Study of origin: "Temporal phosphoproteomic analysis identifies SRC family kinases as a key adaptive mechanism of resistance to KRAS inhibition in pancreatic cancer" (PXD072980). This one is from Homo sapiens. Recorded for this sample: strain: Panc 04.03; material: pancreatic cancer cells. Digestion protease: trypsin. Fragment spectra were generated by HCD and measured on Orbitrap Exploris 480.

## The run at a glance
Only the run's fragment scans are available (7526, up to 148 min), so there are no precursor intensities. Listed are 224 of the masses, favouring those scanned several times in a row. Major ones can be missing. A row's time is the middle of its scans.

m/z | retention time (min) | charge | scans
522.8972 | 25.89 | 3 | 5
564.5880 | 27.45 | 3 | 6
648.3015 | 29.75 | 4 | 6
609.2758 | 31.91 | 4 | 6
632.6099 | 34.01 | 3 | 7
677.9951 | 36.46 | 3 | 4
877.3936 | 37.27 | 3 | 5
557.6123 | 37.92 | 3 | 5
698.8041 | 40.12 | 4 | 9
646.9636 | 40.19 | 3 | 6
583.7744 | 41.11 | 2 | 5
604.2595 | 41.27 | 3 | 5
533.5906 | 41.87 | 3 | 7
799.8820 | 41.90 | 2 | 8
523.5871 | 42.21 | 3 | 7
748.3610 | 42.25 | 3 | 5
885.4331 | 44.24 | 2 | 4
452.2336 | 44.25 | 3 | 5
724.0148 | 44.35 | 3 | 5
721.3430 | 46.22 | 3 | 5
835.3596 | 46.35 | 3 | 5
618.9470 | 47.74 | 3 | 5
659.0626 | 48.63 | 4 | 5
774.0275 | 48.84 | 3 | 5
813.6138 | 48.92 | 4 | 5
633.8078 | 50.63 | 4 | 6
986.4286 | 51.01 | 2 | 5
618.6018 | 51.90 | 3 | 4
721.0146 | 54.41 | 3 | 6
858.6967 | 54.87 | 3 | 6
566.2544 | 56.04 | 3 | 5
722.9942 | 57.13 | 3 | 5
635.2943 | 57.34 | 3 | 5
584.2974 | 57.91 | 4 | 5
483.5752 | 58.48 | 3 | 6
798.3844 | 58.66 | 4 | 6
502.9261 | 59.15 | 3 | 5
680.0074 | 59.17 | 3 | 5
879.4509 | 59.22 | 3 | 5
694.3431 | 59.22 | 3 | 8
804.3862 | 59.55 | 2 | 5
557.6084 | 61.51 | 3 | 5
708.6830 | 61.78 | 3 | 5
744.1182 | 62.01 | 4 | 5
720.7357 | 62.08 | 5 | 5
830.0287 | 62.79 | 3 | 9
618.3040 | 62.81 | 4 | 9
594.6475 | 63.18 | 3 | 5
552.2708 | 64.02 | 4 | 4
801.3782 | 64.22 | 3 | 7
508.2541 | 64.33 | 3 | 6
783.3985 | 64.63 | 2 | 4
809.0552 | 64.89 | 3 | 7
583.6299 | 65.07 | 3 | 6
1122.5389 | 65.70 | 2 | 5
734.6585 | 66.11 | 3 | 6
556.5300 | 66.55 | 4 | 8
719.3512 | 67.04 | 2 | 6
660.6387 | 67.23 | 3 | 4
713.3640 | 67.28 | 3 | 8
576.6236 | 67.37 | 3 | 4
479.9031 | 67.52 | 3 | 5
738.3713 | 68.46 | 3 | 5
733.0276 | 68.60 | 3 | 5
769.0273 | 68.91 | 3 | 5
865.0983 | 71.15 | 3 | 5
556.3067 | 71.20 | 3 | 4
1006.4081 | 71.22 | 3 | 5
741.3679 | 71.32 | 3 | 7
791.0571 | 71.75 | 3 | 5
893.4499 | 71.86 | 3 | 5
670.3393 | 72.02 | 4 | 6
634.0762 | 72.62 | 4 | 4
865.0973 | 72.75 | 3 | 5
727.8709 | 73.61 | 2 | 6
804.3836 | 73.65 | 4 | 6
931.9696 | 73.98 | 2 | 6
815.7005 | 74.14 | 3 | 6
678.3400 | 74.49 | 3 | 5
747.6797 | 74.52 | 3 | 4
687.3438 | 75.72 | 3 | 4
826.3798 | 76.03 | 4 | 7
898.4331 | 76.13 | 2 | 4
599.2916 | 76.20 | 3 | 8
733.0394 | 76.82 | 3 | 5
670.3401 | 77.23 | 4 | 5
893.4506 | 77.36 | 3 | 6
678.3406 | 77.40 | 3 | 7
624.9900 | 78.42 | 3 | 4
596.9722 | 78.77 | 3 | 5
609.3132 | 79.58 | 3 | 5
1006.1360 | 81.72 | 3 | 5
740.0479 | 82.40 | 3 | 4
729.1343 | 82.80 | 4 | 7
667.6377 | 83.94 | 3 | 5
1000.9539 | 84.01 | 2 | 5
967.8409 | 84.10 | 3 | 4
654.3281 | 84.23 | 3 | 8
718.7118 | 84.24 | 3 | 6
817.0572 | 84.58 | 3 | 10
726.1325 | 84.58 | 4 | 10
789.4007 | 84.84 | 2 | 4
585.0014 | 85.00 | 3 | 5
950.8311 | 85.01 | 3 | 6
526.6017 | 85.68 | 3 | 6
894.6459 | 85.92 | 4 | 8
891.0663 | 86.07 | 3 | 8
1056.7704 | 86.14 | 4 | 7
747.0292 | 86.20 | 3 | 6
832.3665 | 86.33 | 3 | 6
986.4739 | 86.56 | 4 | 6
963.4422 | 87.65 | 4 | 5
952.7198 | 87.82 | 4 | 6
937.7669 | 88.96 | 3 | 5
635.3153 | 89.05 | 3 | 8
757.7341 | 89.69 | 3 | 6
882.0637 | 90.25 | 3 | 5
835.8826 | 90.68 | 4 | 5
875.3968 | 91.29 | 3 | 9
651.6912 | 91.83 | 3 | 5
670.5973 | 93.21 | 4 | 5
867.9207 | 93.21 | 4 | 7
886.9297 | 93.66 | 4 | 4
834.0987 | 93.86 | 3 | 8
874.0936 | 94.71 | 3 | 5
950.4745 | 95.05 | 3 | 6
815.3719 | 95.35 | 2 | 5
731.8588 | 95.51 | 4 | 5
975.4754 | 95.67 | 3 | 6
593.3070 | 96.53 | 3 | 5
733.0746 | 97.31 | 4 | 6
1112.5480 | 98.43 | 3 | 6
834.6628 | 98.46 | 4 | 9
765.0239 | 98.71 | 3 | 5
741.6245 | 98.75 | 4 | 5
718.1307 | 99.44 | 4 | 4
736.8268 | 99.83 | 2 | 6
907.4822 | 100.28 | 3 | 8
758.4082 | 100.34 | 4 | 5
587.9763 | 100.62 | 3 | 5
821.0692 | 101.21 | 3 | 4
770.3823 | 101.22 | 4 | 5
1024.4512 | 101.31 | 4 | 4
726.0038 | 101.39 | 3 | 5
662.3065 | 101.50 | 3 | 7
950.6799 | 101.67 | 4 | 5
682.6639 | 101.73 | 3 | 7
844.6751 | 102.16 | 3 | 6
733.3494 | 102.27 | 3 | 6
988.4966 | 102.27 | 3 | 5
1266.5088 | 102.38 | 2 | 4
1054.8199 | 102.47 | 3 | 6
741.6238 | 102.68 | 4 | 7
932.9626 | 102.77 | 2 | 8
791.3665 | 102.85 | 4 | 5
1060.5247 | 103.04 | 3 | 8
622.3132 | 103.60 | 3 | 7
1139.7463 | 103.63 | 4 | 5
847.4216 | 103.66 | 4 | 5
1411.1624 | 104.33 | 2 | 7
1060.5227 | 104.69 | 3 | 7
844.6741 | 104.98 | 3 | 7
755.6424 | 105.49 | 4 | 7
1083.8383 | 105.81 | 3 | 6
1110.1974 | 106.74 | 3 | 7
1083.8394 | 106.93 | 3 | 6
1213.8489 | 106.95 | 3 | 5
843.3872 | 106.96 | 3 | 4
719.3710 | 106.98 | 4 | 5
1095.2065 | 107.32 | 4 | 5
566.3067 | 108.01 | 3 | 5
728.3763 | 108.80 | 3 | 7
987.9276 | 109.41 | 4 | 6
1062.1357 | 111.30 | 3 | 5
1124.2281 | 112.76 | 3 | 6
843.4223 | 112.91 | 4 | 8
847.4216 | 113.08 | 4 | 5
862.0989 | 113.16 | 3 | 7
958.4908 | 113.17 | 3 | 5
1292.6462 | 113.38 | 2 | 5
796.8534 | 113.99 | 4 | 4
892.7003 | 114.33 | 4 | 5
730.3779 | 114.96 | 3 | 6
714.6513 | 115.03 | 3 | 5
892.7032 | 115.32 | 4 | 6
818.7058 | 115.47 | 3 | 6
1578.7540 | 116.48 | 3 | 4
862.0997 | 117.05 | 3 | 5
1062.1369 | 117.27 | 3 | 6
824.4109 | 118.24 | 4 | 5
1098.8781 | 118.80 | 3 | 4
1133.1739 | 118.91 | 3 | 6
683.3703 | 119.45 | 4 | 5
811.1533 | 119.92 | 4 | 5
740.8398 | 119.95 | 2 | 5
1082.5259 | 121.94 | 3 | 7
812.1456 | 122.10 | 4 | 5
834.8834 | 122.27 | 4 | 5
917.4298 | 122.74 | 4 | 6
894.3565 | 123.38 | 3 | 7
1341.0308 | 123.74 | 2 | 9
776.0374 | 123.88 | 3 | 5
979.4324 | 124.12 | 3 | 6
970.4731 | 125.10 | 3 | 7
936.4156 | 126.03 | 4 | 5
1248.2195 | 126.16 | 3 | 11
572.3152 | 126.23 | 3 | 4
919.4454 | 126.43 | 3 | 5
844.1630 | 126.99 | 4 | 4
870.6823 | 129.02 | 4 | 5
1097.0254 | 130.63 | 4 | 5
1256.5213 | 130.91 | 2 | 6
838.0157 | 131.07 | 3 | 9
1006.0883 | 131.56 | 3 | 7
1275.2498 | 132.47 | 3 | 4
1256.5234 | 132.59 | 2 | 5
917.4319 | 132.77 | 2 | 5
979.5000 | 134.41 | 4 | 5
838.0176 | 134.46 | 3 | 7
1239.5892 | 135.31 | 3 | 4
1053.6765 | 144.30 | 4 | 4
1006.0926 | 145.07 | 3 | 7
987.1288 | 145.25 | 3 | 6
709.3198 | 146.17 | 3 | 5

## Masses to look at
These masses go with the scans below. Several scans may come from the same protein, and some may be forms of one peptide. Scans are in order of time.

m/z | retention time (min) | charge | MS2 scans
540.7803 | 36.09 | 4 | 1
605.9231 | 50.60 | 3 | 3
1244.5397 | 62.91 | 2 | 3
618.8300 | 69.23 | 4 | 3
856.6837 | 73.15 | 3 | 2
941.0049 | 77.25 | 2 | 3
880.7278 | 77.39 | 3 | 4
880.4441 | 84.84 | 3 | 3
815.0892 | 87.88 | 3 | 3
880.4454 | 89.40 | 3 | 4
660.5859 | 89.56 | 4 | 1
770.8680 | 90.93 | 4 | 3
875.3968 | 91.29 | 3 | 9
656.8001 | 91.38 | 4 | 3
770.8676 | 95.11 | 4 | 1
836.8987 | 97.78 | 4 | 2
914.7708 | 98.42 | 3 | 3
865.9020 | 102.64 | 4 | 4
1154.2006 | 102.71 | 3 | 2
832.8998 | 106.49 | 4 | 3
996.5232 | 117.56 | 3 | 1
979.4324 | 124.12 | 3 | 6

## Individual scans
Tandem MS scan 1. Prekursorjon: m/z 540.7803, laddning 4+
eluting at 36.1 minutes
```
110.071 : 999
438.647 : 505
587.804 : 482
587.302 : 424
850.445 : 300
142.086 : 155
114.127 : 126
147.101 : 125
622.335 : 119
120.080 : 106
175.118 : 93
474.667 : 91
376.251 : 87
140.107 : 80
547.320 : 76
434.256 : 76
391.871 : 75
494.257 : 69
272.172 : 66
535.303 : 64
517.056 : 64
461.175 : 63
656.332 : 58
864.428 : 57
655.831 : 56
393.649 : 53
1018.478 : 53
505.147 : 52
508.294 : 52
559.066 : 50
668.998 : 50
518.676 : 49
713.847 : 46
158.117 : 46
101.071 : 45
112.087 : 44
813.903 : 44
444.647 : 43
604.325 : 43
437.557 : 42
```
Top hit: [TMTpro]-ETSLDHPY[Phospho]EK[TMTpro]PR
Chance of being right: 99%
From: Innate immunity activator protein (INAVA, Q3KP66)
Peak assignments:
immonium H: 110.071
y6²⁺ M+1: 587.804
y6²⁺: 587.302
b5: 850.445
b3: 622.335
y1: 175.118
b1: 434.256
y6³⁺: 391.871
b6²⁺: 494.257
y2: 272.172
b2: 535.303
y7²⁺ M+1: 656.332
y7²⁺: 655.831
immonium R-NH3: 112.087
b3-H2O: 604.325
y7³⁺: 437.557

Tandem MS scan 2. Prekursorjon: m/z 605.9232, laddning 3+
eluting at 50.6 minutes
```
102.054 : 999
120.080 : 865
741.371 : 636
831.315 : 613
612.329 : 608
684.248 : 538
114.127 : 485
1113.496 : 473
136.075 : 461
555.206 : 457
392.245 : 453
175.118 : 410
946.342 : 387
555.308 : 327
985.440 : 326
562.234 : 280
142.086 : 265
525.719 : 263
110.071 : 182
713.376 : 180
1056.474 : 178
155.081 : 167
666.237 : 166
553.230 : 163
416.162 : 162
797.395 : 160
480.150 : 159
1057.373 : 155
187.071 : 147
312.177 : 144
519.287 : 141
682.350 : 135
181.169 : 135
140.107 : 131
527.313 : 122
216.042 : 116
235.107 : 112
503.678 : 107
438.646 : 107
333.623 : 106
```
Top hit: [TMTpro]-SYGEEDFEY[Phospho]HR
Chance of being right: 99%
From: Anion exchange protein 2 (SLC4A2, P04920)
Peak assignments:
immonium E: 102.054
immonium F: 120.080
b4: 741.371
y5: 831.315
b3: 612.329
y4: 684.248
immonium Y: 136.075
y3: 555.206
b1: 392.245
y1: 175.118
y6: 946.342
b2: 555.308
b6: 985.440
immonium H: 110.071
a4: 713.376
y4-H2O: 666.237
y5²⁺: 416.162
y7-H2O: 1057.373
int(GE): 187.071
y2: 312.177
a2: 527.313
immonium Y(ph): 216.042
y4-H2O²⁺: 333.623

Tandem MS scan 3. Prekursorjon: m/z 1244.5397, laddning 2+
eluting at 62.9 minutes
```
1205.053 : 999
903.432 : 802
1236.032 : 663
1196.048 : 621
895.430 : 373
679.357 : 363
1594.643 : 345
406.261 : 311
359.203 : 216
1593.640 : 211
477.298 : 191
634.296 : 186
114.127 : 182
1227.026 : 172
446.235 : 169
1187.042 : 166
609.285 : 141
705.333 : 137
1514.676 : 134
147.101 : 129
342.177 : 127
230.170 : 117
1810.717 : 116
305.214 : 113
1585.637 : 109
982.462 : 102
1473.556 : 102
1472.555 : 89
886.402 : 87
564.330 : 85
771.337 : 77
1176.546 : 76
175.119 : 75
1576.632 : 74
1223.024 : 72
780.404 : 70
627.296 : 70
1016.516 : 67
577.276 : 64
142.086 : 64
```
Top hit: [TMTpro]-TASDTDSSY[Phospho]C[Carbamidomethyl]IPTAGMSPSR
Chance of being right: 98%
From: GRB2-associated-binding protein 1 (GAB1, Q13480)
Peak assignments:
y9: 903.432
precursor-NH3²⁺: 1236.032
b6: 895.430
b4: 679.357
y14 M+1: 1594.643
b1: 406.261
y3: 359.203
y14: 1593.640
b2: 477.298
y6: 634.296
y4: 446.235
y7: 705.333
y3-NH3: 342.177
tag ion: 305.214
b11: 1585.637
b7: 982.462
b10 M+1: 1473.556
b10: 1472.555
y9-NH3: 886.402
b3: 564.330
y11: 1176.546
y1: 175.119
b5: 780.404
y10: 1016.516
y5: 577.276

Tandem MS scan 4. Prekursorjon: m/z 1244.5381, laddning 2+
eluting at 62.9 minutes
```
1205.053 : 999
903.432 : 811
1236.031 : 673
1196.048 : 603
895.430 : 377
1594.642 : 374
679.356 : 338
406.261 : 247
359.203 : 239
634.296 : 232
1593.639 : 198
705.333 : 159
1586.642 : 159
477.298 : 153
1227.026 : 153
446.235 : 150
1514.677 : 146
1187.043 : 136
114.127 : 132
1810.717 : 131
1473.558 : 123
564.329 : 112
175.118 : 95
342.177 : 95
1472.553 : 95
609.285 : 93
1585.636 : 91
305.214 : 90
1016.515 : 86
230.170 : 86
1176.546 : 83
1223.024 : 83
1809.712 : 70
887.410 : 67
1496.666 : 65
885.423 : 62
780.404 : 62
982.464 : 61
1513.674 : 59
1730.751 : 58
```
The same precursor as scan 3 and at about the same time. Shared peaks include that scan's y3, y4, y6, y7, y9, y10, y11 and y14.
Top hit: [TMTpro]-TASDTDSSY[Phospho]C[Carbamidomethyl]IPTAGMSPSR
Chance of being right: 98%
From: GRB2-associated-binding protein 1 (GAB1, Q13480)
Peak assignments:
y9: 903.432
precursor-NH3²⁺: 1236.031
b6: 895.430
y14 M+1: 1594.642
b4: 679.356
b1: 406.261
y3: 359.203
y6: 634.296
y14: 1593.639
y7: 705.333
b11 M+1: 1586.642
b2: 477.298
y4: 446.235
y16 M+1: 1810.717
b10 M+1: 1473.558
b3: 564.329
y1: 175.118
y3-NH3: 342.177
b10: 1472.553
b11: 1585.636
tag ion: 305.214
y10: 1016.515
y11: 1176.546
y16: 1809.712
y9-H2O: 885.423
b5: 780.404
b7: 982.464

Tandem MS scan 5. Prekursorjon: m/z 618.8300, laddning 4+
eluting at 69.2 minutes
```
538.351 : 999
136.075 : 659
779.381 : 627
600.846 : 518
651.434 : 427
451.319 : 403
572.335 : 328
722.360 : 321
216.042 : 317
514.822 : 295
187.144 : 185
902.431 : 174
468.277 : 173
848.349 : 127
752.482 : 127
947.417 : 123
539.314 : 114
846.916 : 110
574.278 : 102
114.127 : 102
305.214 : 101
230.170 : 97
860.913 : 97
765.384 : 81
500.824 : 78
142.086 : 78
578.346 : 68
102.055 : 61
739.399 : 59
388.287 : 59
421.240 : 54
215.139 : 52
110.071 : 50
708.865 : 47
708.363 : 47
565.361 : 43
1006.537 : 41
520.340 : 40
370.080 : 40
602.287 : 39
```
Top hit: [TMTpro]-YAGK[TMTpro]DGY[Phospho]NYTLSK[TMTpro]
Chance of being right: 90%
Could also be: [TMTpro]-YAGK[TMTpro]DGYNY[Phospho]TLSK[TMTpro] (prob. 5%)
Localization is not certain.
From: Protein S100-A11 (S100A11, P31949)
Peak assignments (first sequence):
y2: 538.351
immonium Y: 136.075
b8²⁺: 779.381
b6²⁺: 600.846
y3: 651.434
y1: 451.319
b5²⁺: 572.335
b7²⁺: 722.360
immonium Y(ph): 216.042
b4²⁺: 514.822
int(TL-CO): 187.144
b10-H2O²⁺: 902.431
b1: 468.277
y4: 752.482
b2: 539.314
tag ion: 305.214
b9²⁺: 860.913
int(TL): 215.139
y2-H2O: 520.340

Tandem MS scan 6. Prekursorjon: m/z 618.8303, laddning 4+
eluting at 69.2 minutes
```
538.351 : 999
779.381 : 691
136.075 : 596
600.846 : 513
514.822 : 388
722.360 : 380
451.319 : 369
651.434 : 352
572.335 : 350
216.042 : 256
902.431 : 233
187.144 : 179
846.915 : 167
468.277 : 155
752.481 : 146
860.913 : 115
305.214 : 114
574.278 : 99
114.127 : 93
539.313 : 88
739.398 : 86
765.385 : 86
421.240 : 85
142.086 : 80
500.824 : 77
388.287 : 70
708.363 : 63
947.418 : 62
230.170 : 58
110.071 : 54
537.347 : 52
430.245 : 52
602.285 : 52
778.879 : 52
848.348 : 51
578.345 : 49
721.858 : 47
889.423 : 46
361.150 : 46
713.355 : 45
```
Same precursor as scan 5 and at about the same time. The peaks in common include that scan's b6²⁺, b7²⁺, b8²⁺, b9²⁺, y1, y2, y3 and y4.
Top hit: [TMTpro]-YAGK[TMTpro]DGY[Phospho]NYTLSK[TMTpro]
Chance of being right: 85%
Could also be: [TMTpro]-YAGK[TMTpro]DGYNY[Phospho]TLSK[TMTpro] (prob. 10%)
Localization is not certain.
From: Protein S100-A11 (S100A11, P31949)
Peak assignments (first sequence):
y2: 538.351
b8²⁺: 779.381
immonium Y: 136.075
b6²⁺: 600.846
b4²⁺: 514.822
b7²⁺: 722.360
y1: 451.319
y3: 651.434
b5²⁺: 572.335
immonium Y(ph): 216.042
b10-H2O²⁺: 902.431
b1: 468.277
y4: 752.481
b9²⁺: 860.913
tag ion: 305.214
b2: 539.313
b7-H2O²⁺: 713.355

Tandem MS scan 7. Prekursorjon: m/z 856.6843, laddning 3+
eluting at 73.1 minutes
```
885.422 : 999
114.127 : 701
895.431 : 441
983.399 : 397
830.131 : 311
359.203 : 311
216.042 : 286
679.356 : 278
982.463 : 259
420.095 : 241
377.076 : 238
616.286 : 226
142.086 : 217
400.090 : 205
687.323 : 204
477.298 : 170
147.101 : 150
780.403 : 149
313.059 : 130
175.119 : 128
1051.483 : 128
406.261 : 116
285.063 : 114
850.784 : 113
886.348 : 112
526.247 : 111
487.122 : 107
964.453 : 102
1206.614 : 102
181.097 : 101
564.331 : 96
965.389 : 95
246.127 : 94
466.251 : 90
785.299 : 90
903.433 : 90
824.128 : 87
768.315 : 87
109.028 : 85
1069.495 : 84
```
Compared with scan 3, the neutral mass is about 79.97 Da heavier. Recurring here: scan 3's b2, b3, b4, b5, b6, b7, y1 and y3. Shifted by that mass: that scan's y7 to 785.299, y9 to 983.399.
Top hit: [TMTpro]-TASDTDSSY[Phospho]C[Carbamidomethyl]IPTAGMS[Phospho]PSR
Chance of being right: 90%
Could also be: [TMTpro]-TASDTDSS[Phospho]YC[Carbamidomethyl]IPTAGMS[Phospho]PSR (prob. 5%)
Localization is not certain.
From: GRB2-associated-binding protein 1 (GAB1, Q13480)
Peak assignments (first sequence):
y9-H3PO4: 885.422
b6: 895.431
y9: 983.399
y3: 359.203
immonium Y(ph): 216.042
b4: 679.356
b7: 982.463
y6-H3PO4: 616.286
y7-H3PO4: 687.323
b2: 477.298
b5: 780.403
y1: 175.119
b8-H2O: 1051.483
b1: 406.261
y8: 886.348
b7-H2O: 964.453
b3: 564.331
y9-H2O: 965.389
y7: 785.299
b8: 1069.495

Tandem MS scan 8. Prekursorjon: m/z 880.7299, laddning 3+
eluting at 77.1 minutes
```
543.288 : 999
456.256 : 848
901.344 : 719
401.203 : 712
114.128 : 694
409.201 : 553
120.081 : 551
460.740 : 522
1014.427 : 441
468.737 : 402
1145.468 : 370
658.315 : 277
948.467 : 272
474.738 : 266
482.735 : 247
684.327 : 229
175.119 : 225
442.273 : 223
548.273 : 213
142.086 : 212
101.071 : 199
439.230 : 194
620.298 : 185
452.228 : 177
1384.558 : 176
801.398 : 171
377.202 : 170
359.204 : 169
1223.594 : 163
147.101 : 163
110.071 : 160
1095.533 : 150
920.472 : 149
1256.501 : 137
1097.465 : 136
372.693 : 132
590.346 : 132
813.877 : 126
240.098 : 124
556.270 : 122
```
Top hit: [TMTpro]-HGM[Oxidation]NGFFQQQMIY[Phospho]DSPPSR
Chance of being right: 60%
Could also be: [TMTpro]-HGMNGFFQQQM[Oxidation]IY[Phospho]DSPPSR (prob. 35%)
Localization is not certain.
From: GRB2-associated-binding protein 1 (GAB1, Q13480)
Peak assignments (first sequence):
y5: 543.288
y4: 456.256
y7: 901.344
b5²⁺: 409.201
immonium F: 120.081
y8: 1014.427
y9: 1145.468
y6: 658.315
b6²⁺: 482.735
b9²⁺: 684.327
y1: 175.119
b1: 442.273
immonium Q: 101.071
y4-NH3: 439.230
b8²⁺: 620.298
y11-NH3: 1384.558
y3: 359.204
immonium H: 110.071
y10-NH3: 1256.501
b11²⁺: 813.877
b7²⁺: 556.270

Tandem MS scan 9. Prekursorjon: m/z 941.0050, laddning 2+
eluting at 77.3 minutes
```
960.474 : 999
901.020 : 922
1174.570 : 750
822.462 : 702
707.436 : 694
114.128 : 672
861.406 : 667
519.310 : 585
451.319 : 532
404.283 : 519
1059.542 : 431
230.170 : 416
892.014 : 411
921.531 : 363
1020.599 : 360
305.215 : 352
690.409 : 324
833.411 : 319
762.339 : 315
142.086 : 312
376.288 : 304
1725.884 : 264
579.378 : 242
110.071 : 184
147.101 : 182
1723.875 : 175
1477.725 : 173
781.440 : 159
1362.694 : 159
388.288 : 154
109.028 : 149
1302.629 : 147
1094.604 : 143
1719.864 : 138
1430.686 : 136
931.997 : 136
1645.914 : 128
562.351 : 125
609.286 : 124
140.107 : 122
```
Top hit: [TMTpro]-VDY[Phospho]VVVDQQK[TMTpro]
Chance of being right: 99%
From: GRB2-associated-binding protein 1 (GAB1, Q13480)
Peak assignments:
b5: 960.474
b7: 1174.570
y4: 822.462
y3: 707.436
b4: 861.406
b2: 519.310
y1: 451.319
b1: 404.283
b6: 1059.542
precursor-H3PO4²⁺: 892.014
y5: 921.531
y6: 1020.599
tag ion: 305.215
y3-NH3: 690.409
a4: 833.411
b3: 762.339
a1: 376.288
y2: 579.378
y9: 1477.725
y8: 1362.694
b8: 1302.629
b9: 1430.686
precursor-H2O²⁺: 931.997
y2-NH3: 562.351

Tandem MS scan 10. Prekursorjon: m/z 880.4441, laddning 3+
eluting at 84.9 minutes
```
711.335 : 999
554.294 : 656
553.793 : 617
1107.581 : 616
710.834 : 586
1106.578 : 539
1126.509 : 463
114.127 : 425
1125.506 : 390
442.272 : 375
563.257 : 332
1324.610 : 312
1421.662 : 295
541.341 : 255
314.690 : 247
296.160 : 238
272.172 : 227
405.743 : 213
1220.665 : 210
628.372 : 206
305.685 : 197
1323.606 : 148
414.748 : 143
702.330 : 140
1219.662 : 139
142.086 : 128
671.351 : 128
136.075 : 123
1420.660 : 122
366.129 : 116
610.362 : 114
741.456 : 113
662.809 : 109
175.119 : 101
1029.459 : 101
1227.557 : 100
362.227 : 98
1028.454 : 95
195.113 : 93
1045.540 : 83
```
Top hit: [TMTpro]-HVSISYDIPPTPGNTY[Phospho]QIPR
Chance of being right: 99%
From: GRB2-associated-binding protein 1 (GAB1, Q13480)
Peak assignments:
y12²⁺ M+1: 711.335
b7²⁺ M+1: 554.294
b7²⁺: 553.793
b7 M+1: 1107.581
y12²⁺: 710.834
b7: 1106.578
y9 M+1: 1126.509
y9: 1125.506
b1: 442.272
y9²⁺: 563.257
b2: 541.341
b3²⁺: 314.690
int(PPT): 296.160
y2: 272.172
b5-H2O²⁺: 405.743
b8 M+1: 1220.665
b3: 628.372
b3-H2O²⁺: 305.685
y11: 1323.606
b5²⁺: 414.748
b8: 1219.662
immonium Y: 136.075
y12: 1420.660
int(SYD): 366.129
b3-H2O: 610.362
b4: 741.456
y1: 175.119
y8 M+1: 1029.459
b4-H2O²⁺: 362.227
y8: 1028.454
int(PP): 195.113

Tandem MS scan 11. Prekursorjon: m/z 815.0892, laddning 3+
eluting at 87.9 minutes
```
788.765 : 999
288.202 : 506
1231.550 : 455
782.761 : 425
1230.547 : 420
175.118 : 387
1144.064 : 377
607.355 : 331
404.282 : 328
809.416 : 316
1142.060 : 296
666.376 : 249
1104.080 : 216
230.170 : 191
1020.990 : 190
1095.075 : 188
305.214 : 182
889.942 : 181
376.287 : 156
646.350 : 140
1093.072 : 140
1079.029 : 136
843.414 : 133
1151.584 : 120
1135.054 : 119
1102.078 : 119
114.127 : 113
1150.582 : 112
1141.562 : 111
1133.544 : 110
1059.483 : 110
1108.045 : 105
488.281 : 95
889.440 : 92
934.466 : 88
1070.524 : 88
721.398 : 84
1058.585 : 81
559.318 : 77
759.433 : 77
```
Top hit: [TMTpro]-VFDK[TMTpro]DGNGY[Phospho]ISAAELR
Chance of being right: 99%
From: Calmodulin-1 (CALM1, P0DP23)
Peak assignments:
y2: 288.202
y11 M+1: 1231.550
y11: 1230.547
y1: 175.118
b5²⁺: 607.355
b1: 404.282
precursor-NH3³⁺: 809.416
b3: 666.376
tag ion: 305.214
y13²⁺ M+1: 889.942
a1: 376.287
y6: 646.350
y9: 1059.483
y4: 488.281
y13²⁺: 889.440
b8²⁺: 721.398
y5: 559.318
y7: 759.433

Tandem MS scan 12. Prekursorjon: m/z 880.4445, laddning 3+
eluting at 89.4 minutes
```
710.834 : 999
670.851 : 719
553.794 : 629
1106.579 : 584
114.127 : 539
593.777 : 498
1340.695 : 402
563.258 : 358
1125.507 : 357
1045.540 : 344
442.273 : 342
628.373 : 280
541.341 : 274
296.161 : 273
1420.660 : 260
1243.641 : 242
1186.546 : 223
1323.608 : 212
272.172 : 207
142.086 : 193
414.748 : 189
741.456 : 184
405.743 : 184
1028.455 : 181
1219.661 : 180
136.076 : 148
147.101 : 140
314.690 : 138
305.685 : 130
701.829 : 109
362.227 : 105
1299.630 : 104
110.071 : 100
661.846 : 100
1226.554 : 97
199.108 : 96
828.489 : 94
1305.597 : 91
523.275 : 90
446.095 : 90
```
Same precursor as scan 10, but 4 min later. Recurring here: scan 10's b8, y2, y8, y9, y9²⁺, y11, y12 and y12²⁺.
Top hit: [TMTpro]-HVSISYDIPPTPGNTY[Phospho]QIPR
Chance of being right: 99%
From: GRB2-associated-binding protein 1 (GAB1, Q13480)
Peak assignments:
y12²⁺: 710.834
b7²⁺: 553.794
b7: 1106.579
y9²⁺: 563.258
y9: 1125.507
b1: 442.273
b3: 628.373
b2: 541.341
int(PPT): 296.161
y12: 1420.660
y11: 1323.608
y2: 272.172
b5²⁺: 414.748
b4: 741.456
b5-H2O²⁺: 405.743
y8: 1028.455
b8: 1219.661
immonium Y: 136.076
b3²⁺: 314.690
b3-H2O²⁺: 305.685
y12-H2O²⁺: 701.829
b4-H2O²⁺: 362.227
immonium H: 110.071
y10: 1226.554
int(PT): 199.108
b5: 828.489
y11-H2O: 1305.597

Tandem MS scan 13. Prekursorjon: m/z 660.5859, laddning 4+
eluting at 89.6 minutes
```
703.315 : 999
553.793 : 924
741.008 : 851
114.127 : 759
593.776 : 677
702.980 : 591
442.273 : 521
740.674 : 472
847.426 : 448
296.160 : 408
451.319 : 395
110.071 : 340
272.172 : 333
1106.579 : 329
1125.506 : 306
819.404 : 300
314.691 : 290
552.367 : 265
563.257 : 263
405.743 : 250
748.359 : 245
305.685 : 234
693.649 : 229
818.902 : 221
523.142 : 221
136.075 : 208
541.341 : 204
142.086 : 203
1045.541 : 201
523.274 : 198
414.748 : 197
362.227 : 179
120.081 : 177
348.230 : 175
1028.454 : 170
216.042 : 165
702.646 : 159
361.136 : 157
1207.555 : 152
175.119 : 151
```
Same neutral mass as scan 12, in a different charge state and at about the same time. Recurring here: scan 12's b3²⁺, b5²⁺, b7, b7²⁺, y2, y8, y9 and y9²⁺.
Top hit: [TMTpro]-HVSISYDIPPTPGNTY[Phospho]QIPR
Chance of being right: 90%
From: GRB2-associated-binding protein 1 (GAB1, Q13480)
Peak assignments:
b7²⁺: 553.793
b1: 442.273
int(PPT): 296.160
immonium H: 110.071
y2: 272.172
b7: 1106.579
y9: 1125.506
b3²⁺: 314.691
y9²⁺: 563.257
b5-H2O²⁺: 405.743
b3-H2O²⁺: 305.685
immonium Y: 136.075
b2: 541.341
b5²⁺: 414.748
b4-H2O²⁺: 362.227
y8: 1028.454
immonium Y(ph): 216.042
y1: 175.119

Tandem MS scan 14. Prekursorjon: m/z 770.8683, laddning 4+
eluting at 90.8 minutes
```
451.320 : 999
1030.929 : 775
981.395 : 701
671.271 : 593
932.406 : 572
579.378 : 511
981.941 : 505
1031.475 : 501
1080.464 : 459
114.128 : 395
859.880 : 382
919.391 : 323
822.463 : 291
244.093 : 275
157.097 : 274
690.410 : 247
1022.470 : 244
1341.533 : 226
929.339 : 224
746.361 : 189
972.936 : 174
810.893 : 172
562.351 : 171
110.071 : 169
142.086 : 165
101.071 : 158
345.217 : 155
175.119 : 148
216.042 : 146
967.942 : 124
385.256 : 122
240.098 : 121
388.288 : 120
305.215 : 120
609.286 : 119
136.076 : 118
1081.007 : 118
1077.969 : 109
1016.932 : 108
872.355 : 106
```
Top hit: [TMTpro]-SS[Phospho]GSGSSVADERVDY[Phospho]VVVDQQK[TMTpro]
Chance of being right: 30%
Could also be: [TMTpro]-SSGS[Phospho]GSSVADERVDY[Phospho]VVVDQQK[TMTpro] (prob. 25%); [TMTpro]-SSGSGS[Phospho]SVADERVDY[Phospho]VVVDQQK[TMTpro] (prob. 15%); [TMTpro]-S[Phospho]SGSGSSVADERVDY[Phospho]VVVDQQK[TMTpro] (prob. 15%); another sequence or form (prob. 15%)
Localization is not certain.
From: GRB2-associated-binding protein 1 (GAB1, Q13480), if the peptide is right
Peak assignments (first sequence):
y1: 451.320
b16²⁺: 1030.929
b15²⁺: 981.395
b15-H3PO4²⁺: 932.406
y2: 579.378
b16-H3PO4²⁺: 981.941
b17-H3PO4²⁺: 1031.475
b17²⁺: 1080.464
b14²⁺: 859.880
y4: 822.463
int(DQ): 244.093
y3-NH3: 690.410
b14-H3PO4²⁺: 810.893
y2-NH3: 562.351
immonium Q: 101.071
immonium Y(ph): 216.042
tag ion: 305.215
immonium Y: 136.076
b18-H3PO4²⁺: 1081.007

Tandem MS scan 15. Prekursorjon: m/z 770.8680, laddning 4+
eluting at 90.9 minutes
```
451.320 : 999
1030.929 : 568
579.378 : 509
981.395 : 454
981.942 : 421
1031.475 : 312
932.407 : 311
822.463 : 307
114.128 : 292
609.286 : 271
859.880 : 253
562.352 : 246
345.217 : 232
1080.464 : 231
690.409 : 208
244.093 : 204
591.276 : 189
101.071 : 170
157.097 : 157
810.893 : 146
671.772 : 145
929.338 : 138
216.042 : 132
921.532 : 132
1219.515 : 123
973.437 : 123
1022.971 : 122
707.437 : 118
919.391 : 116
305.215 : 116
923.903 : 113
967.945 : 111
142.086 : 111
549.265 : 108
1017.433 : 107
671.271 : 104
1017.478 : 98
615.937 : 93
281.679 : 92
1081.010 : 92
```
Top hit: [TMTpro]-SS[Phospho]GSGSSVADERVDY[Phospho]VVVDQQK[TMTpro]
Chance of being right: 25%
Could also be: [TMTpro]-SSGS[Phospho]GSSVADERVDY[Phospho]VVVDQQK[TMTpro] (prob. 20%); [TMTpro]-S[Phospho]SGSGSSVADERVDY[Phospho]VVVDQQK[TMTpro] (prob. 15%); [TMTpro]-SSGSGS[Phospho]SVADERVDY[Phospho]VVVDQQK[TMTpro] (prob. 15%); another sequence or form (prob. 25%)
Localization is not certain.
From: GRB2-associated-binding protein 1 (GAB1, Q13480), if the peptide is right
Peak assignments (first sequence):
y1: 451.320
b16²⁺: 1030.929
y2: 579.378
b15²⁺: 981.395
b16-H3PO4²⁺: 981.942
b17-H3PO4²⁺: 1031.475
b15-H3PO4²⁺: 932.407
y4: 822.463
b14²⁺: 859.880
y2-NH3: 562.352
b17²⁺: 1080.464
y3-NH3: 690.409
int(DQ): 244.093
immonium Q: 101.071
b14-H3PO4²⁺: 810.893
immonium Y(ph): 216.042
y5: 921.532
b10: 1219.515
y3: 707.437
tag ion: 305.215
y2-NH3²⁺: 281.679
b18-H3PO4²⁺: 1081.010

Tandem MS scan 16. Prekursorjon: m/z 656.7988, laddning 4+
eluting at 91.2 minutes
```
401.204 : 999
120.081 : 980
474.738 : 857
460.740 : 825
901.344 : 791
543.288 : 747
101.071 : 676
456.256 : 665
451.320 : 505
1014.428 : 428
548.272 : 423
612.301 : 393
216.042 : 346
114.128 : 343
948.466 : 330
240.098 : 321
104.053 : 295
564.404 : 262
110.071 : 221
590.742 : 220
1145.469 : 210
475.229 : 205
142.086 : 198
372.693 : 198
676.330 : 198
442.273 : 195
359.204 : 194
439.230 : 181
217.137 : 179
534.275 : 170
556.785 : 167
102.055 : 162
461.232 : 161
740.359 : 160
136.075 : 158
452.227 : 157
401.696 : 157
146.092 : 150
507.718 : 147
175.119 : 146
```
Top hit: [TMTpro]-HGMNGFFQQQMIY[Phospho]DSPPSR
Chance of being right: 99%
From: GRB2-associated-binding protein 1 (GAB1, Q13480)
Peak assignments:
b5²⁺: 401.204
immonium F: 120.081
b6²⁺: 474.738
y7: 901.344
y5: 543.288
immonium Q: 101.071
y4: 456.256
y8: 1014.428
b7²⁺: 548.272
b8²⁺: 612.301
immonium Y(ph): 216.042
b6: 948.466
immonium M: 104.053
immonium H: 110.071
y9: 1145.469
b4²⁺: 372.693
b9²⁺: 676.330
b1: 442.273
y3: 359.204
y4-NH3: 439.230
b10²⁺: 740.359
immonium Y: 136.075
y8²⁺: 507.718
y1: 175.119

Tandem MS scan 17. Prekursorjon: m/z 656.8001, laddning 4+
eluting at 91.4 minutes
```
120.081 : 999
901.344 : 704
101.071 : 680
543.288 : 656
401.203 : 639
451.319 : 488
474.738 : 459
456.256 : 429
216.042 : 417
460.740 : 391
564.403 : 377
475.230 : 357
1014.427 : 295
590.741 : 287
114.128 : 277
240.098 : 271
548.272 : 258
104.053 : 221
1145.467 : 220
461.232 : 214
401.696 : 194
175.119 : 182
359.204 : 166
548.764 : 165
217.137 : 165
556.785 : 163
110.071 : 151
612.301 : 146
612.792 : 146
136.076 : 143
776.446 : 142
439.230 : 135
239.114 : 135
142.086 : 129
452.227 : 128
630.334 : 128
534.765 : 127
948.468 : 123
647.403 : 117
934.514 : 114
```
The same precursor as scan 16 and at about the same time. Recurring here: that scan's b8²⁺, y1, y3, y4, y5, y7, y8 and y9.
Top hit: [TMTpro]-HGMNGFFQQQMIY[Phospho]DSPPSR
Chance of being right: 99%
From: GRB2-associated-binding protein 1 (GAB1, Q13480)
Peak assignments:
immonium F: 120.081
y7: 901.344
immonium Q: 101.071
y5: 543.288
b5²⁺: 401.203
b6²⁺: 474.738
y4: 456.256
immonium Y(ph): 216.042
y8: 1014.427
b7²⁺: 548.272
immonium M: 104.053
y9: 1145.467
y1: 175.119
y3: 359.204
immonium H: 110.071
b8²⁺: 612.301
immonium Y: 136.076
y4-NH3: 439.230
b3: 630.334
b6: 948.468

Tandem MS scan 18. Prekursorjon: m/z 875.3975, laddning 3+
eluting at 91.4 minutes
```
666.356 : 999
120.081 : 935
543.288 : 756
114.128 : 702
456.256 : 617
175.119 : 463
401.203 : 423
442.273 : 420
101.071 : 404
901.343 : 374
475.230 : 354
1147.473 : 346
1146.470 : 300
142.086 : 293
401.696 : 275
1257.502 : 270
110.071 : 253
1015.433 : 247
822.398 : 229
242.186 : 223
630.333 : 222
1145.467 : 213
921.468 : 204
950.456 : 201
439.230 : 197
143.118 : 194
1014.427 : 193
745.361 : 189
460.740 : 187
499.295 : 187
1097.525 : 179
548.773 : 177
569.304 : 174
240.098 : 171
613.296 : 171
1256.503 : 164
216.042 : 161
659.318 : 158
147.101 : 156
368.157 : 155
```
Same neutral mass as scan 17, at another charge and at about the same time. The peaks in common include scan 17's b3, b5²⁺, y1, y4, y5, y7, y8 and y9.
Top hit: [TMTpro]-HGMNGFFQQQMIY[Phospho]DSPPSR
Chance of being right: 99%
From: GRB2-associated-binding protein 1 (GAB1, Q13480)
Peak assignments:
immonium F: 120.081
y5: 543.288
y4: 456.256
y1: 175.119
b5²⁺: 401.203
b1: 442.273
immonium Q: 101.071
y7: 901.343
y9 M+2: 1147.473
y9 M+1: 1146.470
immonium H: 110.071
y8 M+1: 1015.433
b3: 630.333
y9: 1145.467
y4-NH3: 439.230
y8: 1014.427
b2: 499.295
y10-NH3: 1256.503
immonium Y(ph): 216.042

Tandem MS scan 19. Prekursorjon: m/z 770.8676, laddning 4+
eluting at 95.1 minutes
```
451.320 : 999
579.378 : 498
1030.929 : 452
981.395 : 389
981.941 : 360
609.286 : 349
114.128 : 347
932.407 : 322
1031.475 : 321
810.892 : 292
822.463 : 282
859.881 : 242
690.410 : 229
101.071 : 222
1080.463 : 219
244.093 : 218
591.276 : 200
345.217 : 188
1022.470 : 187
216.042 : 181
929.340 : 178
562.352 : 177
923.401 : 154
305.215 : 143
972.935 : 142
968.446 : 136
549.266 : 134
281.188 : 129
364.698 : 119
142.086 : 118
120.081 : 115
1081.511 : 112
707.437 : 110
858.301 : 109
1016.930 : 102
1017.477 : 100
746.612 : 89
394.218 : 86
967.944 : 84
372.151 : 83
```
Top hit: [TMTpro]-SS[Phospho]GSGSSVADERVDY[Phospho]VVVDQQK[TMTpro]
Chance of being right: 25%
Could also be: [TMTpro]-SSGS[Phospho]GSSVADERVDY[Phospho]VVVDQQK[TMTpro] (prob. 20%); [TMTpro]-SSGSGS[Phospho]SVADERVDY[Phospho]VVVDQQK[TMTpro] (prob. 15%); [TMTpro]-S[Phospho]SGSGSSVADERVDY[Phospho]VVVDQQK[TMTpro] (prob. 15%); another sequence or form (prob. 25%)
Localization is not certain.
From: GRB2-associated-binding protein 1 (GAB1, Q13480), if the peptide is right
Peak assignments (first sequence):
y1: 451.320
y2: 579.378
b16²⁺: 1030.929
b15²⁺: 981.395
b16-H3PO4²⁺: 981.941
b15-H3PO4²⁺: 932.407
b17-H3PO4²⁺: 1031.475
b14-H3PO4²⁺: 810.892
y4: 822.463
b14²⁺: 859.881
y3-NH3: 690.410
immonium Q: 101.071
b17²⁺: 1080.463
int(DQ): 244.093
immonium Y(ph): 216.042
y2-NH3: 562.352
tag ion: 305.215
y3: 707.437
int(DQQ): 372.151

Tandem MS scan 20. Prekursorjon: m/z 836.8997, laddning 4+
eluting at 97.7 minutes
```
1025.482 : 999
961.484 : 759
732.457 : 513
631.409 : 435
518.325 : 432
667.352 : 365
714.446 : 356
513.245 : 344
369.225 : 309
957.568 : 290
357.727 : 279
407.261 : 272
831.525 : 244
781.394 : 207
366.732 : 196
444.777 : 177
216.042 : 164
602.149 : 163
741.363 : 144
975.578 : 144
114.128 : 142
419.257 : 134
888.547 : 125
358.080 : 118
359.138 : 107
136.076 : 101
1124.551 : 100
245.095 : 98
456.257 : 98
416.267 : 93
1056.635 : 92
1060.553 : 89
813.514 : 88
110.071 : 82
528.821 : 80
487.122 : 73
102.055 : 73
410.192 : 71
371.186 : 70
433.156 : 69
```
Top hit: [TMTpro]-NVLTVGSVSSEELDENY[Phospho]VPM[Oxidation]NPNSPPR
Chance of being right: 45%
Could also be: [TMTpro]-NVLTVGSVSS[Phospho]EELDENYVPM[Oxidation]NPNSPPR (prob. 25%); [TMTpro]-NVLTVGSVS[Phospho]SEELDENYVPM[Oxidation]NPNSPPR (prob. 20%); [TMTpro]-NVLTVGS[Phospho]VSSEELDENYVPM[Oxidation]NPNSPPR (prob. 5%)
Localization is not certain.
From: GRB2-associated-binding protein 1 (GAB1, Q13480)
Peak assignments (first sequence):
y9: 1025.482
y9-CH4SO: 961.484
b4: 732.457
b3: 631.409
b2: 518.325
y6: 667.352
b4-H2O: 714.446
y9²⁺: 513.245
y3: 369.225
b7-H2O: 957.568
b5: 831.525
y7: 781.394
immonium Y(ph): 216.042
int(DENY[Phospho]): 602.149
b7: 975.578
b1: 419.257
b6: 888.547
int(NY[Phospho]): 358.080
int(PM[Oxidation]N): 359.138
immonium Y: 136.076
y10: 1124.551
int(PM[Oxidation]): 245.095
y4: 456.257
b8-H2O: 1056.635
y10-CH4SO: 1060.553
b5-H2O: 813.514
int(ENY[Phospho]): 487.122
immonium E: 102.055
int(SSEE): 433.156

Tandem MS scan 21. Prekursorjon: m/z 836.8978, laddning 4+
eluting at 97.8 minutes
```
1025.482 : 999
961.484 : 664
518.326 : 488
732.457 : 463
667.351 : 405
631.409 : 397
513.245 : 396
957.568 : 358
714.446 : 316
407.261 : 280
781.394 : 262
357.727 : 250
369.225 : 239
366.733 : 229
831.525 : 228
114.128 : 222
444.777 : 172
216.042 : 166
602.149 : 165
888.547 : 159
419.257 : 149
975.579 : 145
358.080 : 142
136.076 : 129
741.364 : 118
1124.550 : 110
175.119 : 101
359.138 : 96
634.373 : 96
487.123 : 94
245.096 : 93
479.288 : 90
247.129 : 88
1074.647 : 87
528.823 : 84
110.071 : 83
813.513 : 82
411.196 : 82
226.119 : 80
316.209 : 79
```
Top hit: [TMTpro]-NVLTVGSVSSEELDENY[Phospho]VPM[Oxidation]NPNSPPR
Chance of being right: 50%
Could also be: [TMTpro]-NVLTVGSVSS[Phospho]EELDENYVPM[Oxidation]NPNSPPR (prob. 20%); [TMTpro]-NVLTVGSVS[Phospho]SEELDENYVPM[Oxidation]NPNSPPR (prob. 20%)
Localization is not certain.
From: GRB2-associated-binding protein 1 (GAB1, Q13480)
Peak assignments (first sequence):
y9: 1025.482
y9-CH4SO: 961.484
b2: 518.326
b4: 732.457
y6: 667.351
b3: 631.409
y9²⁺: 513.245
b7-H2O: 957.568
b4-H2O: 714.446
y7: 781.394
y3: 369.225
b5: 831.525
immonium Y(ph): 216.042
int(DENY[Phospho]): 602.149
b6: 888.547
b1: 419.257
b7: 975.579
int(NY[Phospho]): 358.080
immonium Y: 136.076
y10: 1124.550
y1: 175.119
int(PM[Oxidation]N): 359.138
int(ENY[Phospho]): 487.123
int(PM[Oxidation]): 245.096
b8: 1074.647
b5-H2O: 813.513

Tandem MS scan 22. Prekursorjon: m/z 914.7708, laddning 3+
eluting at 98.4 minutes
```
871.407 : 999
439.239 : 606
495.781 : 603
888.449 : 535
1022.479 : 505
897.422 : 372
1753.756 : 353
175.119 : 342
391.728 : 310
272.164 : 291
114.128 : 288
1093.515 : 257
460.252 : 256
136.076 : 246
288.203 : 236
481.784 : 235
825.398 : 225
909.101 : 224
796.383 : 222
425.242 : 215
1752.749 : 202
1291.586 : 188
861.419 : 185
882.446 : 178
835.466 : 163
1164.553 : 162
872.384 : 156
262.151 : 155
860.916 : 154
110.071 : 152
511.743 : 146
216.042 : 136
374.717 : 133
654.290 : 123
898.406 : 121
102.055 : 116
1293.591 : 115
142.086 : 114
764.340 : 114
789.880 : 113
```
Top hit: [TMTpro]-ATRDELPY[Phospho]TFAAPESYEELR
Chance of being right: 90%
From: Nucleolar protein 14 (NOP14, P78316)
Peak assignments:
b5²⁺: 439.239
b6²⁺: 495.781
y8: 1022.479
y14 M+1: 1753.756
y1: 175.119
y9: 1093.515
immonium Y: 136.076
y2: 288.203
b11²⁺: 825.398
precursor-NH3³⁺: 909.101
y6: 796.383
y14: 1752.749
b12²⁺ M+1: 861.419
y10: 1164.553
b12²⁺: 860.916
y8²⁺: 511.743
immonium Y(ph): 216.042
b4²⁺: 374.717
immonium E: 102.055
b10²⁺: 789.880

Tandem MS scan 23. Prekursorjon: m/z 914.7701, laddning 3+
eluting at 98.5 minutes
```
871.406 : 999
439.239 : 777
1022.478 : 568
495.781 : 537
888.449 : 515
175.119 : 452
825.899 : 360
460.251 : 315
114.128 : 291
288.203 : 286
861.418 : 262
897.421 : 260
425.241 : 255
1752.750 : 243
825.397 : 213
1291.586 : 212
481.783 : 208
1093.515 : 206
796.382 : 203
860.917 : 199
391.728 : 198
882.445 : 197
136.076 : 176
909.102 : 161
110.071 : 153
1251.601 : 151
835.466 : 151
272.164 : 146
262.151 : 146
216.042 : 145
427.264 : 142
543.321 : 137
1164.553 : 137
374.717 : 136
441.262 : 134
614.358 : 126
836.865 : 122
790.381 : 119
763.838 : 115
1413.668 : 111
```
Same precursor as scan 22 and at about the same time. Shared peaks include scan 22's b12²⁺, y1, y2, y6, y8, y9, y10 and y14.
Top hit: [TMTpro]-ATRDELPY[Phospho]TFAAPESYEELR
Chance of being right: 90%
From: Nucleolar protein 14 (NOP14, P78316)
Peak assignments:
b5²⁺: 439.239
y8: 1022.478
b6²⁺: 495.781
y1: 175.119
b11²⁺ M+1: 825.899
y2: 288.203
b12²⁺ M+1: 861.418
y14: 1752.750
b11²⁺: 825.397
y9: 1093.515
y6: 796.382
b12²⁺: 860.917
immonium Y: 136.076
precursor-NH3³⁺: 909.102
immonium Y(ph): 216.042
y10: 1164.553
b4²⁺: 374.717
b9-H2O: 1413.668

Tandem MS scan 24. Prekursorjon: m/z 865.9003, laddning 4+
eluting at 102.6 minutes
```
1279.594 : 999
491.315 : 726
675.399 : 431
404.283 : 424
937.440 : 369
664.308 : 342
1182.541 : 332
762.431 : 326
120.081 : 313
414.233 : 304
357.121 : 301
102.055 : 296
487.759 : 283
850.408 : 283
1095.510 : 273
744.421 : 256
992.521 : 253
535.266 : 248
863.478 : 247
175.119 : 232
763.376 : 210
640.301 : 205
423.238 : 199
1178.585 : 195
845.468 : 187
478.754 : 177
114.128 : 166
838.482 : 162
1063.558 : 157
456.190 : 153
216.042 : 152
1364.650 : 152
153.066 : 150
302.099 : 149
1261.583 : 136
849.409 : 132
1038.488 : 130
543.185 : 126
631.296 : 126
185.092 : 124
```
Top hit: [TMTpro]-VSPSSTEADGELYVFNT[Phospho]PSGTSSVETQMR
Chance of being right: 80%
Could also be: [TMTpro]-VSPSSTEADGELY[Phospho]VFNTPSGTSSVETQMR (prob. 15%)
Localization is not certain.
From: GRB2-associated-binding protein 1 (GAB1, Q13480)
Peak assignments (first sequence):
y12: 1279.594
b2: 491.315
b4: 675.399
b1: 404.283
y8: 937.440
y5: 664.308
y11: 1182.541
b5: 762.431
immonium F: 120.081
immonium E: 102.055
y7: 850.408
y10: 1095.510
b5-H2O: 744.421
b7: 992.521
y4: 535.266
b6: 863.478
y1: 175.119
y6: 763.376
y12²⁺: 640.301
b9: 1178.585
b6-H2O: 845.468
b8: 1063.558
b11: 1364.650
int(DGE): 302.099
y12-H2O: 1261.583
y9: 1038.488
y12-H2O²⁺: 631.296
int(SP): 185.092

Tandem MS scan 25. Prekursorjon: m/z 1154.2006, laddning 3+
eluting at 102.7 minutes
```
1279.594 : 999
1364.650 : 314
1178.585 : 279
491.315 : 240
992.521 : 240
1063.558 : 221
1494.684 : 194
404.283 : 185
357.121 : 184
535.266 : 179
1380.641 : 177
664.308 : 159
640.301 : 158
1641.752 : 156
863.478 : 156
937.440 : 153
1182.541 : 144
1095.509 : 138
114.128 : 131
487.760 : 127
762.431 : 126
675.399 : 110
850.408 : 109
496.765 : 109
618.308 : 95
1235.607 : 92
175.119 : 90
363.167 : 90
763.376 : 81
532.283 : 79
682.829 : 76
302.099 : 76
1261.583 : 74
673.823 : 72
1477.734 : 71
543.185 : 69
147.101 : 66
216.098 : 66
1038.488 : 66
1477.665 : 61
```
Top hit: [TMTpro]-VSPSSTEADGELY[Phospho]VFNTPSGTSSVETQMR
Chance of being right: 99%
From: GRB2-associated-binding protein 1 (GAB1, Q13480)
Peak assignments:
y12: 1279.594
b11: 1364.650
b9: 1178.585
b2: 491.315
b7: 992.521
b8: 1063.558
y14: 1494.684
b1: 404.283
int(LY[Phospho]): 357.121
y4: 535.266
y13: 1380.641
y5: 664.308
y12²⁺: 640.301
y15: 1641.752
b6: 863.478
y8: 937.440
y11: 1182.541
y10: 1095.509
b5: 762.431
b4: 675.399
y7: 850.408
b10: 1235.607
y1: 175.119
int(FNT): 363.167
y6: 763.376
int(DGE): 302.099
y12-H2O: 1261.583
b12: 1477.734
int(GELY[Phospho]): 543.185
int(NT): 216.098
y9: 1038.488
y14-NH3: 1477.665

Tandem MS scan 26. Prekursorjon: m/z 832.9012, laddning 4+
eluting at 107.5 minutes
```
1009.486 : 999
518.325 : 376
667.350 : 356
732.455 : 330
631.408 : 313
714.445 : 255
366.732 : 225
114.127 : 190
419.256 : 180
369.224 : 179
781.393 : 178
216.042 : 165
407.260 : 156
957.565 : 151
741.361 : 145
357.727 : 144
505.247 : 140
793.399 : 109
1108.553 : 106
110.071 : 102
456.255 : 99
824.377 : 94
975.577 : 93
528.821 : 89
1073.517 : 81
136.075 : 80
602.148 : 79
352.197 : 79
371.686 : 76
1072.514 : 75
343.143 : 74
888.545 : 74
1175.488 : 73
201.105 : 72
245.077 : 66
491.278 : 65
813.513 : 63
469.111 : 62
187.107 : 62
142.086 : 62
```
Top hit: [TMTpro]-NVLTVGSVSSEELDENY[Phospho]VPMNPNSPPR
Chance of being right: 60%
Could also be: [TMTpro]-NVLTVGSVS[Phospho]SEELDENYVPMNPNSPPR (prob. 15%); [TMTpro]-NVLTVGSVSS[Phospho]EELDENYVPMNPNSPPR (prob. 10%); [TMTpro]-NVLTVGS[Phospho]VSSEELDENYVPMNPNSPPR (prob. 5%)
Localization is not certain.
From: GRB2-associated-binding protein 1 (GAB1, Q13480)
Peak assignments (first sequence):
y9: 1009.486
b2: 518.325
y6: 667.350
b4: 732.455
b3: 631.408
b4-H2O: 714.445
b1: 419.256
y3: 369.224
y7: 781.393
immonium Y(ph): 216.042
b7-H2O: 957.565
y9²⁺: 505.247
y10: 1108.553
y4: 456.255
b7: 975.577
immonium Y: 136.075
int(DENY[Phospho]): 602.148
y3-NH3: 352.197
int(PMN): 343.143
b6: 888.545
int(DE): 245.077
b5-H2O: 813.513
int(SV): 187.107

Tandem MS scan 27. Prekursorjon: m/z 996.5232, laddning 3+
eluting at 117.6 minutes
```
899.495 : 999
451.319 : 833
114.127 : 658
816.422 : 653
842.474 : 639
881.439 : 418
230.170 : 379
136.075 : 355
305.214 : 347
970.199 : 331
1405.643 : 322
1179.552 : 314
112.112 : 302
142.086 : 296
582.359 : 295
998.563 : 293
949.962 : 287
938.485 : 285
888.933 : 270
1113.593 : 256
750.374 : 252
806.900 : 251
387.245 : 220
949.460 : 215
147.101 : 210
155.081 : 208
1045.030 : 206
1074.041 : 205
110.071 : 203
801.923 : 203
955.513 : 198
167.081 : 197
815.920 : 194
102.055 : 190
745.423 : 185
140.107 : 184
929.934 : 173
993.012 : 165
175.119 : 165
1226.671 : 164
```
Top hit: [TMTpro]-YY[Phospho]K[TMTpro]ETSGLMLDVGPYMK[TMTpro]
Chance of being right: 85%
Could also be: [TMTpro]-Y[Phospho]YK[TMTpro]ETSGLMLDVGPYMK[TMTpro] (prob. 15%)
Localization is not certain.
From: Phospholysine phosphohistidine inorganic pyrophosphate phosphatase (LHPP, Q9H008)
Peak assignments (first sequence):
y5: 899.495
y1: 451.319
y4: 842.474
b9²⁺: 881.439
immonium Y: 136.075
tag ion: 305.214
y2: 582.359
y6: 998.563
y7: 1113.593
b7-H2O²⁺: 750.374
int(GP): 155.081
b12²⁺: 1045.030
b8²⁺: 815.920
immonium E: 102.055
y3: 745.423
y8: 1226.671

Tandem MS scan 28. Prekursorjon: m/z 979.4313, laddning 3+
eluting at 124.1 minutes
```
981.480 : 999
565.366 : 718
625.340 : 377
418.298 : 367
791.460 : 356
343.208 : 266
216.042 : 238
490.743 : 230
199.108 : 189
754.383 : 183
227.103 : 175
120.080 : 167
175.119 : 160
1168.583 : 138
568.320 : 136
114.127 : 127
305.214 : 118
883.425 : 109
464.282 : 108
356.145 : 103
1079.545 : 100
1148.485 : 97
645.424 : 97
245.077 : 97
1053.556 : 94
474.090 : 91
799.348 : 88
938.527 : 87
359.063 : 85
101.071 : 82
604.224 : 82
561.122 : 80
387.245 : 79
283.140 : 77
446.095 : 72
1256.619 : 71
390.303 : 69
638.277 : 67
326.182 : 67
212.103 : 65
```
Top hit: [TMTpro]-LFPEFDDSDY[Phospho]DEVPEEGPGAPAR
Chance of being right: 90%
Could also be: [TMTpro]-LFPEFDDS[Phospho]DYDEVPEEGPGAPAR (prob. 5%)
Localization is not certain.
From: Arf-GAP with Rho-GAP domain, ANK repeat and PH domain-containing protein 1 (ARAP1, Q96P48)
Peak assignments (first sequence):
b2: 565.366
y7: 625.340
b1: 418.298
b4: 791.460
y3: 343.208
immonium Y(ph): 216.042
y10²⁺: 490.743
int(PE-CO): 199.108
y8: 754.383
int(PE): 227.103
immonium F: 120.080
y1: 175.119
b7: 1168.583
y6: 568.320
tag ion: 305.214
y9: 883.425
int(PEE): 356.145
y11: 1079.545
int(DE): 245.077
b6: 1053.556
int(DY[Phospho]D): 474.090
b5: 938.527
int(DY[Phospho]): 359.063
int(PEFDD): 604.224
int(DSDY[Phospho]): 561.122
int(GPGA): 283.140
int(SDY[Phospho]): 446.095
a1: 390.303
y3-NH3: 326.182
int(GPG): 212.103

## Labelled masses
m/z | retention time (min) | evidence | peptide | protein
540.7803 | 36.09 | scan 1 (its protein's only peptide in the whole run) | [TMTpro]-ETSLDHPY[Phospho]EK[TMTpro]PR | INAVA (rests on one peptide)
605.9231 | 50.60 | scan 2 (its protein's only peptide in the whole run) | [TMTpro]-SYGEEDFEY[Phospho]HR | SLC4A2 (rests on one peptide)
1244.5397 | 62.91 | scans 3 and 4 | [TMTpro]-TASDTDSSY[Phospho]C[Carbamidomethyl]IPTAGMSPSR | GAB1
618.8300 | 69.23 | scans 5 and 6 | [TMTpro]-YAGK[TMTpro]DGY[Phospho]NYTLSK[TMTpro] (site uncertain) | S100A11
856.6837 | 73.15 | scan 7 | [TMTpro]-TASDTDSSY[Phospho]C[Carbamidomethyl]IPTAGMS[Phospho]PSR (site uncertain) | GAB1
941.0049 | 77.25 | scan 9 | [TMTpro]-VDY[Phospho]VVVDQQK[TMTpro] | GAB1
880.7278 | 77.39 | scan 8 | [TMTpro]-HGM[Oxidation]NGFFQQQMIY[Phospho]DSPPSR (site uncertain) | GAB1
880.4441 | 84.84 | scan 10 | [TMTpro]-HVSISYDIPPTPGNTY[Phospho]QIPR | GAB1
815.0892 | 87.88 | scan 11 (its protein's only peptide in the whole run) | [TMTpro]-VFDK[TMTpro]DGNGY[Phospho]ISAAELR | CALM1 (rests on one peptide)
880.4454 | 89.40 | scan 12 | [TMTpro]-HVSISYDIPPTPGNTY[Phospho]QIPR | GAB1
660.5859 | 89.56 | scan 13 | [TMTpro]-HVSISYDIPPTPGNTY[Phospho]QIPR | GAB1
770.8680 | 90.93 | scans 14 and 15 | [TMTpro]-SS[Phospho]GSGSSVADERVDY[Phospho]VVVDQQK[TMTpro] (only a guess) | GAB1, if the peptide is right
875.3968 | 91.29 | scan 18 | [TMTpro]-HGMNGFFQQQMIY[Phospho]DSPPSR | GAB1
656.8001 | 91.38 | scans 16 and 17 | [TMTpro]-HGMNGFFQQQMIY[Phospho]DSPPSR | GAB1
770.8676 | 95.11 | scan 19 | [TMTpro]-SS[Phospho]GSGSSVADERVDY[Phospho]VVVDQQK[TMTpro] (only a guess) | GAB1, if the peptide is right
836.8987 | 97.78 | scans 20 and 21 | [TMTpro]-NVLTVGSVSSEELDENY[Phospho]VPM[Oxidation]NPNSPPR (site uncertain) | GAB1
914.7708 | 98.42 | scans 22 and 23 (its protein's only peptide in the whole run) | [TMTpro]-ATRDELPY[Phospho]TFAAPESYEELR | NOP14 (rests on one peptide)
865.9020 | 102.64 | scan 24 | [TMTpro]-VSPSSTEADGELYVFNT[Phospho]PSGTSSVETQMR (site uncertain) | GAB1
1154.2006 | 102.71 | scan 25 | [TMTpro]-VSPSSTEADGELY[Phospho]VFNTPSGTSSVETQMR | GAB1
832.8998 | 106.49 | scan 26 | [TMTpro]-NVLTVGSVSSEELDENY[Phospho]VPMNPNSPPR (site uncertain) | GAB1
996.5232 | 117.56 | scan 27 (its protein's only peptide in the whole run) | [TMTpro]-YY[Phospho]K[TMTpro]ETSGLMLDVGPYMK[TMTpro] (site uncertain) | LHPP (rests on one peptide)
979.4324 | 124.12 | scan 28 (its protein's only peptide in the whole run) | [TMTpro]-LFPEFDDSDY[Phospho]DEVPEEGPGAPAR (site uncertain) | ARAP1 (rests on one peptide)

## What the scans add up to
- Scans 3, 4, 7, 8, 9, 10, 12, 13, 16, 17, 18, 20, 21, 24, 25 and 26: 6 peptides of GRB2-associated-binding protein 1 (GAB1, Q13480). These scans cover residues 230-248, 273-321, 365-384, 431-457 and 657-666 of its 694 residues. Scans 14, 15 and 19 may belong here too.